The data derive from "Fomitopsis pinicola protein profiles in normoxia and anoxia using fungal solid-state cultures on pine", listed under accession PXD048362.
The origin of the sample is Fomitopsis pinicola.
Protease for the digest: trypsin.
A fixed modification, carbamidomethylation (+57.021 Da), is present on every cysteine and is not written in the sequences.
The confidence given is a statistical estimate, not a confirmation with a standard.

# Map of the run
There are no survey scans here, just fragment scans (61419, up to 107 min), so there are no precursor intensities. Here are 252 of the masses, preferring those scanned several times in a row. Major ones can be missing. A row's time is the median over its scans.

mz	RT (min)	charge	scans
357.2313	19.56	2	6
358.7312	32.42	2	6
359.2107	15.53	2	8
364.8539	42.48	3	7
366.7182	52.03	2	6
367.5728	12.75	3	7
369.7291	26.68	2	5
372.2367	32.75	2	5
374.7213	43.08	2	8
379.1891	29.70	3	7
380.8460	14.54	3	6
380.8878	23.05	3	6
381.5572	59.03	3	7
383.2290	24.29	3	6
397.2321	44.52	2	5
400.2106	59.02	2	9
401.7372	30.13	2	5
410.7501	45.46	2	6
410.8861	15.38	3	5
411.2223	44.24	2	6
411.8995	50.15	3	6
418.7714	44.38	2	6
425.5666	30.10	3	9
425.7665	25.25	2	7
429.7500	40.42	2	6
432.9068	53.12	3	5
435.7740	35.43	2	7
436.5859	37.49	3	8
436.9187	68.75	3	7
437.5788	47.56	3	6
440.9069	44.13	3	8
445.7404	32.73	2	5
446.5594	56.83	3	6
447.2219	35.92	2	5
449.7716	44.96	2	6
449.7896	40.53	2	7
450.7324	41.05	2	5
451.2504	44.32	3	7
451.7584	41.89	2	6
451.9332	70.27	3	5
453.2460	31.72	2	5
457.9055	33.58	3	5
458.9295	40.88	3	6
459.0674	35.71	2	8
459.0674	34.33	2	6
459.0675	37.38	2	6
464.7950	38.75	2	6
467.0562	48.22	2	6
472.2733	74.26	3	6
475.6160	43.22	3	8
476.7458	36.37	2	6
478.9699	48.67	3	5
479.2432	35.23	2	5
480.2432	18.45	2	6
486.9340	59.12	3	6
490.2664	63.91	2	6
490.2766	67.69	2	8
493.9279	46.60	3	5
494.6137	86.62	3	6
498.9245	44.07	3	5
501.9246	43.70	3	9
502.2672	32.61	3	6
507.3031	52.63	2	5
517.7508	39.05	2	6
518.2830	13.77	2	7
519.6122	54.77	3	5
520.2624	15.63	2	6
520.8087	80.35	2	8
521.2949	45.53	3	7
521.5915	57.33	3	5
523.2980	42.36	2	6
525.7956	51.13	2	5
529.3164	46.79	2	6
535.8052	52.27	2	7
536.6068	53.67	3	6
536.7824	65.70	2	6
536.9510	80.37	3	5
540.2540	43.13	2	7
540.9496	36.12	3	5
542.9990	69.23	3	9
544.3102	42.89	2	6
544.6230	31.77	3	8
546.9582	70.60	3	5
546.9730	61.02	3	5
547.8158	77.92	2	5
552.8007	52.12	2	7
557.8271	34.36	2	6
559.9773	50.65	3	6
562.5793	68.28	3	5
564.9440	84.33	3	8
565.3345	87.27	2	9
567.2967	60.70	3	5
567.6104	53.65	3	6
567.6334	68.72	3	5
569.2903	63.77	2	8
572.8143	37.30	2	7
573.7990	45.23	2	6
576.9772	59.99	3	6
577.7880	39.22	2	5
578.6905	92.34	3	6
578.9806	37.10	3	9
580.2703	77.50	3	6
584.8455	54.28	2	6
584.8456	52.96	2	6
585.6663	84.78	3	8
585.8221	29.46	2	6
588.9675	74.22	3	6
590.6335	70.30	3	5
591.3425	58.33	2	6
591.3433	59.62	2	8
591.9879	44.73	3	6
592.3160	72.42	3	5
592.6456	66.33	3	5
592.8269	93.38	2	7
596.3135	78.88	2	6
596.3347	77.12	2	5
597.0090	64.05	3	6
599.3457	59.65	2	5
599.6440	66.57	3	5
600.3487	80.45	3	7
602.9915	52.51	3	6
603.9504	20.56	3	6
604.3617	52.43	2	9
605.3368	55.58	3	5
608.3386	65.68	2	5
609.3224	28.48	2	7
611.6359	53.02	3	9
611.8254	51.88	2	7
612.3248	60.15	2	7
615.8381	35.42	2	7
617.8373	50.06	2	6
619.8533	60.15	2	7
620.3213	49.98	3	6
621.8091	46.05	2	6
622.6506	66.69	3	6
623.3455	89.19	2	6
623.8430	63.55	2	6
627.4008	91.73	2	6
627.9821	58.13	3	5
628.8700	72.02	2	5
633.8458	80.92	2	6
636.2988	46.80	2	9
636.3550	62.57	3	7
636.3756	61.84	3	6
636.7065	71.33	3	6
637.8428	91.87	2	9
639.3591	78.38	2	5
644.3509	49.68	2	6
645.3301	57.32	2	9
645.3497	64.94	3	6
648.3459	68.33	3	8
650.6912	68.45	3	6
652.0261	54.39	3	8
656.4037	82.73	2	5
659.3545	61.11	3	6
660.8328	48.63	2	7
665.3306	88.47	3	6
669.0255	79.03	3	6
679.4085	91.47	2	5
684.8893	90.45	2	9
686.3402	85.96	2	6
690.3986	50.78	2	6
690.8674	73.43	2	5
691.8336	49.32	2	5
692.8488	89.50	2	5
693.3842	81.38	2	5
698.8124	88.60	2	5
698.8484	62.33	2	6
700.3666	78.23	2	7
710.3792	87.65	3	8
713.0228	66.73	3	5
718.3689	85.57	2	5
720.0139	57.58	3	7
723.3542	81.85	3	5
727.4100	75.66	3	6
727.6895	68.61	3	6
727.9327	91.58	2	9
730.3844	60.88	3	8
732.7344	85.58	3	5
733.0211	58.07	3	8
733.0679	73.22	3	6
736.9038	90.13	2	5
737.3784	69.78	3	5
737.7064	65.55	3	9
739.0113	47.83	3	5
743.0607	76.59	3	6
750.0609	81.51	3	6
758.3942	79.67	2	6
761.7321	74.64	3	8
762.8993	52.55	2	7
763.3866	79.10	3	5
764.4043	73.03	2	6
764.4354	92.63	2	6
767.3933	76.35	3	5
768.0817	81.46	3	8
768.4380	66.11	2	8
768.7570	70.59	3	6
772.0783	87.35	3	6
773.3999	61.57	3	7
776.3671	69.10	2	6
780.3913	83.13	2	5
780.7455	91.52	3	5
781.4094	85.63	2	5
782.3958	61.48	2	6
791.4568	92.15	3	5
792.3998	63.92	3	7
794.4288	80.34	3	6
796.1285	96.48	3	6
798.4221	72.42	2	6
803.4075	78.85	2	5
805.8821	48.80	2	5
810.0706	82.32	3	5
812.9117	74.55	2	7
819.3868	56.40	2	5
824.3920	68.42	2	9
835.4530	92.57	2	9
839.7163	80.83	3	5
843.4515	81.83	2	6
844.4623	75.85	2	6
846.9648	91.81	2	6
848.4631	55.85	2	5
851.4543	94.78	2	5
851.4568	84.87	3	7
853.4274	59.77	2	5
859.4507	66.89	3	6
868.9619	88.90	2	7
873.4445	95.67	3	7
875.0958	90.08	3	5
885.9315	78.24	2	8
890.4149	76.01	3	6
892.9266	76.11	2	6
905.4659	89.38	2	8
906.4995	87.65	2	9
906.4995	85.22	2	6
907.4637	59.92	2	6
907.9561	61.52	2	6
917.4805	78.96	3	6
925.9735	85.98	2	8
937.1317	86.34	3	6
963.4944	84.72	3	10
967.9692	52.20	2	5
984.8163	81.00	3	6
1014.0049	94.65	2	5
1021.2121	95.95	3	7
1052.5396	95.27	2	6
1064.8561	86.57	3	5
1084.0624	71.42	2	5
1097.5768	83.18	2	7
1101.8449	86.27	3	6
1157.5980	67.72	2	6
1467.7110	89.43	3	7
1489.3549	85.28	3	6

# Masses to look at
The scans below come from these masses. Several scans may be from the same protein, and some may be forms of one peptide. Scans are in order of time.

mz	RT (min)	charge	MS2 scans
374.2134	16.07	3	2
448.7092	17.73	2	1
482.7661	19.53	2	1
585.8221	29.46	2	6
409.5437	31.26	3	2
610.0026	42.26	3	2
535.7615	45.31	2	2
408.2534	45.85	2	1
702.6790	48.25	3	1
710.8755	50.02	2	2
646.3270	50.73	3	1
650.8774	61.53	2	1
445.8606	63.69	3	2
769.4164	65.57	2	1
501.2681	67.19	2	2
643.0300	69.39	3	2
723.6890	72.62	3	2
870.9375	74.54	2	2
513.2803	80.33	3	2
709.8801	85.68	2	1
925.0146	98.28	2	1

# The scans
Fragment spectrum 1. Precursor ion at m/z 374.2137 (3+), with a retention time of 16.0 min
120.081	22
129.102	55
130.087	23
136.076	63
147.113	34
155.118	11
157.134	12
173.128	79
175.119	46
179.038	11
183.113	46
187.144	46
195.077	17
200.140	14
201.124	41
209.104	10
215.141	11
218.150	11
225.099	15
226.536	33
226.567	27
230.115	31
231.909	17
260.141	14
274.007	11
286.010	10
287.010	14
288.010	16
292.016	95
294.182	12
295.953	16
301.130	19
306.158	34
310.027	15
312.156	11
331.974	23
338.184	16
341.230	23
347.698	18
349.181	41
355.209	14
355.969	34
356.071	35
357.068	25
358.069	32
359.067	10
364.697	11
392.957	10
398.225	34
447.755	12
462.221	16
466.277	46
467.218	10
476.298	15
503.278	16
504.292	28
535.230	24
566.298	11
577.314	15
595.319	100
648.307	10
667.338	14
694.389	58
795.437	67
Ions assigned: 147.113 y1 +K | 218.150 y2 +A | 355.209 y3 +H | 341.230 b3 +RLA | 504.292 b4 +Y | 129.102 y1-H2O | 130.087 y1-NH3 | 200.140 y2-H2O | 201.124 y2-NH3 | 338.184 y3-NH3 | 476.298 a4 | 136.076 Imm-Y
Interpretation: RLAYVYHAK
Certainty: 0.90
Probable second peptide in the scan: TQVTVEYRK (3+), giving 230.115 b2 | 466.277 y3 | 595.319 y4 | 694.389 y5 | 795.437 y6

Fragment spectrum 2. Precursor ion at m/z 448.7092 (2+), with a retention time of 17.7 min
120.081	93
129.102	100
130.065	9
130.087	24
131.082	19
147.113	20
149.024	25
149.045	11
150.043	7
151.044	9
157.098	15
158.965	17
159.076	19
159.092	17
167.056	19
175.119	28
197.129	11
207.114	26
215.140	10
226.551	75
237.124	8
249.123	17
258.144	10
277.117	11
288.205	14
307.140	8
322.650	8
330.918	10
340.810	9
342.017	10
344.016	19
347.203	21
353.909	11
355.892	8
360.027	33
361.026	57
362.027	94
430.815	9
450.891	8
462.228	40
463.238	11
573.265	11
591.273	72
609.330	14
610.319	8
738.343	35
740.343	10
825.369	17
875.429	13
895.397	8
Ions assigned: 175.119 y1 +R | 347.203 y3 +TA | 462.228 y4 +D | 591.273 y5 +E | 738.343 y6 +F | 825.369 y7 +S | 159.076 b2 +AS | 573.265 y5-H2O | 131.082 a2 | 120.081 Imm-F
Interpretation: ASFEDTAR
Certainty: 0.99

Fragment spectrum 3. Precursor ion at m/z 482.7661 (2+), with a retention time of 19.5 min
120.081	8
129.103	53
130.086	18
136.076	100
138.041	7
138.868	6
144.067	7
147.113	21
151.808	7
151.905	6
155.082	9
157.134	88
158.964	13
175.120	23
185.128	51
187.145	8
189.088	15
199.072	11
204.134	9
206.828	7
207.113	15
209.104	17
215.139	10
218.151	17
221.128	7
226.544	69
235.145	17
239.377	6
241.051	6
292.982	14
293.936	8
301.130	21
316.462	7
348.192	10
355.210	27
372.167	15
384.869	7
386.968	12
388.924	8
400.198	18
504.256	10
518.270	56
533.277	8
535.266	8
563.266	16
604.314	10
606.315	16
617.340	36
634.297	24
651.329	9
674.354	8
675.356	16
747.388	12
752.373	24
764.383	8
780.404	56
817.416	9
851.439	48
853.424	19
Relative to scan 1, this peptide measures about 156.10 Da lighter. Shared peaks include that scan's y1, y2 and y3. Moved by the same mass: that scan's b3 to 185.128 (b2 here), b4 to 348.192 (b3 here).
Ions assigned: 147.113 y1 +K | 218.151 y2 +A | 355.210 y3 +H | 518.270 y4 +Y | 617.340 y5 +V | 780.404 y6 +Y | 851.439 y7 +A | 185.128 b2 +LA | 348.192 b3 +Y | 747.388 b6 +VYH | 129.103 y1-H2O | 130.086 y1-NH3 | 157.134 a2 | 209.104 int. HA | 301.130 int. YH | 372.167 int. YHA | 400.198 int. VYH | 136.076 Imm-Y
Interpretation: LAYVYHAK
Certainty: 0.99

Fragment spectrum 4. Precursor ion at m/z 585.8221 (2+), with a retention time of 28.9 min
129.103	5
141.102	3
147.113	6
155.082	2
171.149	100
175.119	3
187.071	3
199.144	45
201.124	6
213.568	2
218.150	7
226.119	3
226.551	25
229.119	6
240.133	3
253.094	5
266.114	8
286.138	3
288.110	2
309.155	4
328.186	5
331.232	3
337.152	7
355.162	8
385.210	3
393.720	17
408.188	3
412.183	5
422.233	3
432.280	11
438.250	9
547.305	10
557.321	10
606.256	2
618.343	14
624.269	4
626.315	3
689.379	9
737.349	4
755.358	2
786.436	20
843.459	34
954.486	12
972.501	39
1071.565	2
Ions assigned: 147.113 y1 +K | 218.150 y2 +A | 331.232 y3 +L | 432.280 y4 +T | 547.305 y5 +D | 618.343 y6 +A | 689.379 y7 +A | 786.436 y8 +P | 393.720 y8 2+ | 843.459 y9 +G | 422.233 y9 2+ | 972.501 y10 +E | 1071.565 y11 +V | 199.144 b2 +VV | 328.186 b3 +E | 385.210 b4 +G | 129.103 y1-H2O | 201.124 y2-NH3 | 954.486 y10-H2O | 171.149 a2 | 155.082 int. GP | 187.071 int. EG | 226.119 int. GPA | 229.119 int. VE | 240.133 int. PAA | 286.138 int. VEG | 355.162 int. EGPA
Interpretation: VVEGPAADTLAK
Certainty: 0.99

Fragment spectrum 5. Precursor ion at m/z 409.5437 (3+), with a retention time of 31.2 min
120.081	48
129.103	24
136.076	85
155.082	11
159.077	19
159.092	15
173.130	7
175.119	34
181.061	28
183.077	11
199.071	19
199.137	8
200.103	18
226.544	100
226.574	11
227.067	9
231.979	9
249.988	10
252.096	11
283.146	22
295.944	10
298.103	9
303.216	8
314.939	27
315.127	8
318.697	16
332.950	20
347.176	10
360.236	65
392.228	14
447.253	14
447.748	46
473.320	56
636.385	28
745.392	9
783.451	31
Ions assigned: 175.119 y1 +R | 303.216 y2 +K | 360.236 y3 +G | 473.320 y4 +L | 636.385 y5 +Y | 318.697 y5 2+ | 783.451 y6 +F | 392.228 y6 2+ | 447.748 y7-NH3 2+ | 227.067 b2-H2O | 298.103 b3-H2O | 200.103 int. AQ | 120.081 Imm-F | 136.076 Imm-Y
Interpretation: EDAQFYLGKR
Certainty: 0.99

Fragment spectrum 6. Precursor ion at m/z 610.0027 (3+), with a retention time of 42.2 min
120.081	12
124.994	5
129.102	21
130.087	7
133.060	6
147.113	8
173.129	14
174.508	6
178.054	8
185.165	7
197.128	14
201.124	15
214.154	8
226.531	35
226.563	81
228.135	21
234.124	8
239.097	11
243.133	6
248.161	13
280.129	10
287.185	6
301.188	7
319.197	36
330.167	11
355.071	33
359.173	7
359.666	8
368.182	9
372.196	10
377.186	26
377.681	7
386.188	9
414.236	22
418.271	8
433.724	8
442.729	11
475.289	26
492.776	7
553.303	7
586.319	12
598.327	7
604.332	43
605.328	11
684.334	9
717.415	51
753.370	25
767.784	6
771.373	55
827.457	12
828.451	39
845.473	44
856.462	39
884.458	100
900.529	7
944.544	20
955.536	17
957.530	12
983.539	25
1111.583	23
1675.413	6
Ions assigned: 147.113 y1 +K | 248.161 y2 +T | 319.197 y3 +A | 418.271 y4 +V | 475.289 y5 +G | 604.332 y6 +E | 717.415 y7 +I | 845.473 y8 +Q | 944.544 y9 +V | 372.196 b3 +NTR | 684.334 b6 +PNT | 771.373 b7 +S | 386.188 b7 2+ | 884.458 b8 +L | 442.729 b8 2+ | 983.539 b9 +V | 1111.583 b10 +Q | 129.102 y1-H2O | 130.087 y1-NH3 | 301.188 y3-H2O | 201.124 y4-NH3 2+ | 586.319 y6-H2O | 827.457 y8-H2O | 828.451 y8-NH3 | 414.236 y8-H2O 2+ | 753.370 b7-H2O | 377.186 b7-H2O 2+ | 377.681 b7-NH3 2+ | 433.724 b8-H2O 2+ | 856.462 a8 | 955.536 a9 | 228.135 int. VQ | 243.133 int. IE
Interpretation: NTRPNTSLVQIEGVATK
Certainty: 0.99

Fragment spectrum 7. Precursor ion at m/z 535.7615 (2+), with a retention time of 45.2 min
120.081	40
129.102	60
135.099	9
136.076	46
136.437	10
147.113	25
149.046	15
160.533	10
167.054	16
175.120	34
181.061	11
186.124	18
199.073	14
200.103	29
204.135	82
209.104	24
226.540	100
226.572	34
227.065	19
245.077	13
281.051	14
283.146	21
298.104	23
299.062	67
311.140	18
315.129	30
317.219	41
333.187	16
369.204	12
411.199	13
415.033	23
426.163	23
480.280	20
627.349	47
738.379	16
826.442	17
Against scan 5, this peptide measures about 156.10 Da lighter. Moved by the same mass: scan 5's y2 to 147.113 (y1 here), y3 to 204.135 (y2 here), y4 to 317.219 (y3 here), y5 to 480.280 (y4 here), y6 to 627.349 (y5 here).
Ions assigned: 147.113 y1 +K | 204.135 y2 +G | 317.219 y3 +L | 480.280 y4 +Y | 627.349 y5 +F | 826.442 y7 +AQ | 245.077 b2 +ED | 129.102 y1-H2O | 186.124 y2-H2O | 738.379 y6-NH3 | 227.065 b2-H2O | 298.104 b3-H2O | 426.163 b4-H2O | 200.103 int. AQ | 283.146 int. FY-CO | 311.140 int. FY | 315.129 int. DAQ | 120.081 Imm-F | 136.076 Imm-Y
Interpretation: EDAQFYLGK
Certainty: 0.99

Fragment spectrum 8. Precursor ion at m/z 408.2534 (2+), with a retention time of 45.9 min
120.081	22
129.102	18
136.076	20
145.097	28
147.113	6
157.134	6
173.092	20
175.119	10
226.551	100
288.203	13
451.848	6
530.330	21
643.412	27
Ions assigned: 175.119 y1 +R | 288.203 y2 +I | 530.330 y4 +LE | 643.412 y5 +L | 173.092 b2 +TA | 145.097 a2
Interpretation: TALLEIR
Certainty: 0.85

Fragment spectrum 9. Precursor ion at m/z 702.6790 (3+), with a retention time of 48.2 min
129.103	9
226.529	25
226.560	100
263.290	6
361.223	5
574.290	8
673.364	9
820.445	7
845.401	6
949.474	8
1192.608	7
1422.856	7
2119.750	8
Ions assigned: 574.290 y5 | 673.364 y6 +V | 820.445 y7 +F | 949.474 y8 +E
Interpretation: DGTQNTNALNKEFVDNAVR
Certainty: 0.60

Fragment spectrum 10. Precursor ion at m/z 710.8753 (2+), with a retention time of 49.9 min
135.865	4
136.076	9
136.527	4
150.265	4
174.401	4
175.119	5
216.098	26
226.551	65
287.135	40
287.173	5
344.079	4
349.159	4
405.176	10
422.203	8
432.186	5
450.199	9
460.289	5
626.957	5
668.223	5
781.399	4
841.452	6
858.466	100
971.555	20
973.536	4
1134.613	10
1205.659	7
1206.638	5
Ions assigned: 175.119 y1 +R | 460.289 y4 +VSV | 858.466 y8 | 971.555 y9 +L | 1134.613 y10 +Y | 1205.659 y11 +A | 216.098 b2 +TN | 287.135 b3 +A | 450.199 b4 +Y | 841.452 y8-NH3 | 432.186 b4-H2O | 422.203 a4 | 136.076 Imm-Y
Interpretation: TNAYLPATEVSVR
Certainty: 0.99

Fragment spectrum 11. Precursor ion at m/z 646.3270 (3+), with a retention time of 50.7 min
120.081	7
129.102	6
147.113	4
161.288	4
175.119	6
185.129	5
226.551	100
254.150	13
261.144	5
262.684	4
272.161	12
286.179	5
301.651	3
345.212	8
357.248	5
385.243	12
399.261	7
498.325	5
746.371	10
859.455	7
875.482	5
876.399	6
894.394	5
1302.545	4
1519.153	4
Ions assigned: 147.113 y1 +K | 345.212 y3 +PT | 746.371 y7 | 859.455 y8 +L | 894.394 b7 | 129.102 y1-H2O | 876.399 b7-H2O
Interpretation: LTHYYESLALSAQDPTK
Certainty: 0.90

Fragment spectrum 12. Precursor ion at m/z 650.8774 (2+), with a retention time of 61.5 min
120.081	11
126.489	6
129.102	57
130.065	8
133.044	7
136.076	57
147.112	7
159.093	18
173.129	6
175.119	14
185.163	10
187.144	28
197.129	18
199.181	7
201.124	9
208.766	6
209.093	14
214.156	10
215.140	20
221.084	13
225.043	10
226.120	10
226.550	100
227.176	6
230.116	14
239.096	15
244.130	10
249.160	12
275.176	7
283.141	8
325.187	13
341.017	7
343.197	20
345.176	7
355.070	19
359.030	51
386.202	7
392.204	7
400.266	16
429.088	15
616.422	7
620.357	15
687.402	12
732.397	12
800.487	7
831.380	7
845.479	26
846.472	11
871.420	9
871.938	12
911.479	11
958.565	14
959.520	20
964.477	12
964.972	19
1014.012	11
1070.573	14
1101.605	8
Ions assigned: 147.112 y1 +K | 275.176 y2 +Q | 732.397 y6 | 845.479 y7 +L | 958.565 y8 +L | 215.140 b2 +LT | 343.197 b3 +Q | 129.102 y1-H2O | 386.202 y3-NH3 | 197.129 b2-H2O | 325.187 b3-H2O | 187.144 a2
Interpretation: LTQLLDLTQQK
Certainty: 0.99

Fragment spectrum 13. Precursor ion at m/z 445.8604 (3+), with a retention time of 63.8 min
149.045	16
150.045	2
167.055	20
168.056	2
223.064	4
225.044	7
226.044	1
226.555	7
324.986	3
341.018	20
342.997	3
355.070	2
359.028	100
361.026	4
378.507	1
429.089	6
Ions assigned: no ion series assigned
Interpretation: not identified

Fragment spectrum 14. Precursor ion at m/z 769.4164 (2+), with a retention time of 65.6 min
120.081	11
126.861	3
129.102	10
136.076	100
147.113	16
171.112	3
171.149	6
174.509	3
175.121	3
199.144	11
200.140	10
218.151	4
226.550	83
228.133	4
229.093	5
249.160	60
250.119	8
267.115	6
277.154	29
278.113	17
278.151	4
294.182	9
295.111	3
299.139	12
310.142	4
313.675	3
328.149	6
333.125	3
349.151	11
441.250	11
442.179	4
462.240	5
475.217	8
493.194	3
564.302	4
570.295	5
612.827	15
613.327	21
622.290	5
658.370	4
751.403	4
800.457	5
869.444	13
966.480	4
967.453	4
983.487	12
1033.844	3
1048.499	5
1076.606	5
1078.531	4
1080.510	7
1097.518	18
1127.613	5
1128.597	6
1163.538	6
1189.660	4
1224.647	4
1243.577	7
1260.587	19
Ions assigned: 147.113 y1 +K | 1076.606 y10 | 1189.660 y11 +L | 278.113 b2 +NY | 349.151 b3 +A | 462.240 b4 +L | 129.102 y1-H2O | 658.370 y6-NH3 | 250.119 a2 | 136.076 Imm-Y
Interpretation: NYALLNSSINTLSK
Certainty: 0.90
Probable second peptide in the scan: IYYNNTPTEFFK (2+), giving 277.154 b2 | 294.182 y2 | 441.250 y3 | 570.295 y4 | 869.444 y7 | 967.453 b8 | 983.487 y8 | 1260.587 y10

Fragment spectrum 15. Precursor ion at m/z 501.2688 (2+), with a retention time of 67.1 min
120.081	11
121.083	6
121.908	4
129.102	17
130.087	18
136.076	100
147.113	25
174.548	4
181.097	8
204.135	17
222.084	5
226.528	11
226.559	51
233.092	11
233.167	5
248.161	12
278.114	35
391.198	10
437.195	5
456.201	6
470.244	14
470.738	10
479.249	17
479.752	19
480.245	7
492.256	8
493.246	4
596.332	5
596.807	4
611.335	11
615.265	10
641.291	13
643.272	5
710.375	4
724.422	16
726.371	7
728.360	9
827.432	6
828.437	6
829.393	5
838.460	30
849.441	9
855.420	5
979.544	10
Ions assigned: no ion series assigned
Interpretation: no peptide assigned

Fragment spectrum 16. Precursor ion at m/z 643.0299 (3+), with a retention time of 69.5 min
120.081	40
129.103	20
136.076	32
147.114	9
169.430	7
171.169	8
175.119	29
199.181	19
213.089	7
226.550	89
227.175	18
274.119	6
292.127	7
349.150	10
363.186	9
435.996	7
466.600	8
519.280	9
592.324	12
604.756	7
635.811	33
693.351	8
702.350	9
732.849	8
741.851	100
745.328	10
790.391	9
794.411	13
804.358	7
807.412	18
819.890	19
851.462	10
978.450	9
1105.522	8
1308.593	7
Ions assigned: 147.114 y1 +K | 363.186 y3 +SE | 519.280 y5 +GV | 1105.522 y10 | 702.350 y13 2+ +AQV | 794.411 y15 2+ +AL | 227.175 b2 +IL | 129.103 y1-H2O | 745.328 y7-H2O | 693.351 y13-H2O 2+ | 199.181 a2
Interpretation: ILIALAQVKDVEDGVSEK
Certainty: 0.90

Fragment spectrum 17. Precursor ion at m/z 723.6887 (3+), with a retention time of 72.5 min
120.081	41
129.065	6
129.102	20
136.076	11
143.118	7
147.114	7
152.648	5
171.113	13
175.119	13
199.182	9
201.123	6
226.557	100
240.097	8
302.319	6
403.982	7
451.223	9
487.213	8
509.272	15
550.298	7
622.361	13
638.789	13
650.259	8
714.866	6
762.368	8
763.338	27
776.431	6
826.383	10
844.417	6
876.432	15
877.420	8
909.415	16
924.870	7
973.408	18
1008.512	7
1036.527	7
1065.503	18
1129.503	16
Ions assigned: 147.114 y1 +K | 509.272 y4 +YAQ | 622.361 y5 +L | 1036.527 y9 | 650.259 b5 | 763.338 b6 +L | 876.432 b7 +I | 129.102 y1-H2O | 120.081 Imm-F | 136.076 Imm-Y
Interpretation: YHDSFLIEQDDALLYAQK
Certainty: 0.90

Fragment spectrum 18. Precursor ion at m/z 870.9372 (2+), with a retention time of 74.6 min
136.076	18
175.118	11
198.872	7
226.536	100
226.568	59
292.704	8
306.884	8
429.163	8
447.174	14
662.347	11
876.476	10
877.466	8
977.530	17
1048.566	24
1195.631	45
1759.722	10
Ions assigned: 175.118 y1 +R | 662.347 y6 | 876.476 y8 +TI | 977.530 y9 +T | 1048.566 y10 +A | 1195.631 y11 +F | 447.174 b4 | 429.163 b4-H2O
Interpretation: TDTEVFATTISTIGER
Certainty: 0.90

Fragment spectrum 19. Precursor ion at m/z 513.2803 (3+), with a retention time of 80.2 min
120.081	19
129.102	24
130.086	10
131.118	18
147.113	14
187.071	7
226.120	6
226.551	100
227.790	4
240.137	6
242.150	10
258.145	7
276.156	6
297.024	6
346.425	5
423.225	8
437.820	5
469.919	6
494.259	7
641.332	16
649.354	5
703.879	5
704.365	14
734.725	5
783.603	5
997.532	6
Ions assigned: 147.113 y1 +K | 276.156 y2 +E | 423.225 y3 +F | 494.259 y4 +A | 641.332 y5 +F | 997.532 y8 +DKL | 242.150 b2 +LQ | 129.102 y1-H2O | 130.086 y1-NH3 | 258.145 y2-H2O | 703.879 y12-H2O 2+ | 704.365 y12-NH3 2+ | 120.081 Imm-F
Interpretation: LQDALDKLFAFEK
Certainty: 0.99

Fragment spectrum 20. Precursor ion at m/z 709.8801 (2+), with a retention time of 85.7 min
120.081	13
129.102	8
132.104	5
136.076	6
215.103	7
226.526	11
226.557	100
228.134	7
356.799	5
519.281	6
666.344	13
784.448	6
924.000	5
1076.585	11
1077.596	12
Ions assigned: 519.281 y5 | 666.344 y6 +F | 1076.585 y10 | 228.134 b3 +AGV | 129.102 y1-H2O | 120.081 Imm-F | 1077.596 y10 M+1
Interpretation: AGVDPSLIFGLDSK
Certainty: 0.90

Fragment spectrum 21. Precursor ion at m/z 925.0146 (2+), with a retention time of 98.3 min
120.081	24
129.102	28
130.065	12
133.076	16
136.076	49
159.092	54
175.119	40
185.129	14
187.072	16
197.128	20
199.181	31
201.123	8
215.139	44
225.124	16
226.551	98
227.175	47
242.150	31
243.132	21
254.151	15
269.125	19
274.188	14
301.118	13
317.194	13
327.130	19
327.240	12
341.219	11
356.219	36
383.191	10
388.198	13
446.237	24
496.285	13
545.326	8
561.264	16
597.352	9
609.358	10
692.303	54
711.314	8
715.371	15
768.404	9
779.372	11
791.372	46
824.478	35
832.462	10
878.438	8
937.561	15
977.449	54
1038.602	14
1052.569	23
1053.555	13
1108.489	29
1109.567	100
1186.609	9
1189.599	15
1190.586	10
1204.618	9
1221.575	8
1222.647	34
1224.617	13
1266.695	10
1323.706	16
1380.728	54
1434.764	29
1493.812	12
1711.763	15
Ions assigned: 175.119 y1 +R | 545.326 y4 +WLA | 832.462 y7 +SSI | 1052.569 y9 +GY | 1109.567 y10 +G | 1222.647 y11 +L | 1323.706 y12 +T | 1380.728 y13 +G | 1493.812 y14 +I | 227.175 b2 +IL | 356.219 b3 +E | 609.358 b6-H2O | 199.181 a2 | 136.076 Imm-Y | 159.092 Imm-W
Interpretation: ILEIGTLGGYSSIWLAR
Certainty: 0.99

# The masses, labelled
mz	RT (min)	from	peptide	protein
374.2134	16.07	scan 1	RLAYVYHAK	Ribosomal protein L35Ae (S8FP46)
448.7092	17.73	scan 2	ASFEDTAR	Ubiquitin-conjugating enzyme E2 1 (S8F132)
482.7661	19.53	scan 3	LAYVYHAK	Ribosomal protein L35Ae (S8FP46)
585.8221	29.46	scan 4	VVEGPAADTLAK	O-methyltransferase family 3 protein (S8FY16)
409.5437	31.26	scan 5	EDAQFYLGKR	Ribosomal protein L35Ae (S8FP46)
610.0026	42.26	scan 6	NTRPNTSLVQIEGVATK	Ribosomal protein L35Ae (S8FP46)
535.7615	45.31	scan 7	EDAQFYLGK	Ribosomal protein L35Ae (S8FP46)
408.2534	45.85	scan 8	TALLEIR	CobW/HypB/UreG nucleotide-binding domain-containing protein (S8FFR9)
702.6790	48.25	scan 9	DGTQNTNALNKEFVDNAVR (uncertain)	Importin N-terminal domain-containing protein (S8EHJ7), if the peptide is right
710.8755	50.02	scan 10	TNAYLPATEVSVR	O-methyltransferase family 3 protein (S8FY16)
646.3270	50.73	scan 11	LTHYYESLALSAQDPTK	PCI domain-containing protein (S8EG15)
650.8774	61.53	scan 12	LTQLLDLTQQK	PCI domain-containing protein (S8EG15)
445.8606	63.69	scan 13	no label	-
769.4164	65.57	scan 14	NYALLNSSINTLSK	PCI domain-containing protein (S8EG15)
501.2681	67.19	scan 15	no label	-
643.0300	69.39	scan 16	ILIALAQVKDVEDGVSEK	PCI domain-containing protein (S8EG15)
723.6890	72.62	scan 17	YHDSFLIEQDDALLYAQK	O-methyltransferase family 3 protein (S8FY16)
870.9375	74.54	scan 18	TDTEVFATTISTIGER	O-methyltransferase family 3 protein (S8FY16)
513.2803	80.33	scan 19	LQDALDKLFAFEK	PCI domain-containing protein (S8EG15)
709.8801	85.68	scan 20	AGVDPSLIFGLDSK	CobW/HypB/UreG nucleotide-binding domain-containing protein (S8FFR9)
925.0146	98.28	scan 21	ILEIGTLGGYSSIWLAR	O-methyltransferase family 3 protein (S8FY16)

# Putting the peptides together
- Scans 1, 3, 5, 6 and 7: 5 peptides of Ribosomal protein L35Ae (FOMPIDRAFT_1047412, S8FP46, Fomitopsis schrenkii). These scans cover residues 21-55 of its 106 residues.
- Scans 4, 10, 17, 18 and 21: 5 peptides of O-methyltransferase family 3 protein (FOMPIDRAFT_1021124, S8FY16, Fomitopsis schrenkii). These scans cover residues 10-22, 26-43, 75-91, 127-138 and 208-223 of its 234 residues.
- Scans 8 and 20: 2 peptides of CobW/HypB/UreG nucleotide-binding domain-containing protein (FOMPIDRAFT_1025071, S8FFR9, Fomitopsis schrenkii). These scans cover residues 84-90 and 196-209 of its 360 residues.
- Scans 11, 12, 14, 16 and 19: 5 peptides of PCI domain-containing protein (FOMPIDRAFT_1114494, S8EG15, Fomitopsis schrenkii). These scans cover residues 31-43, 70-83, 143-159, 197-214 and 404-414 of its 485 residues.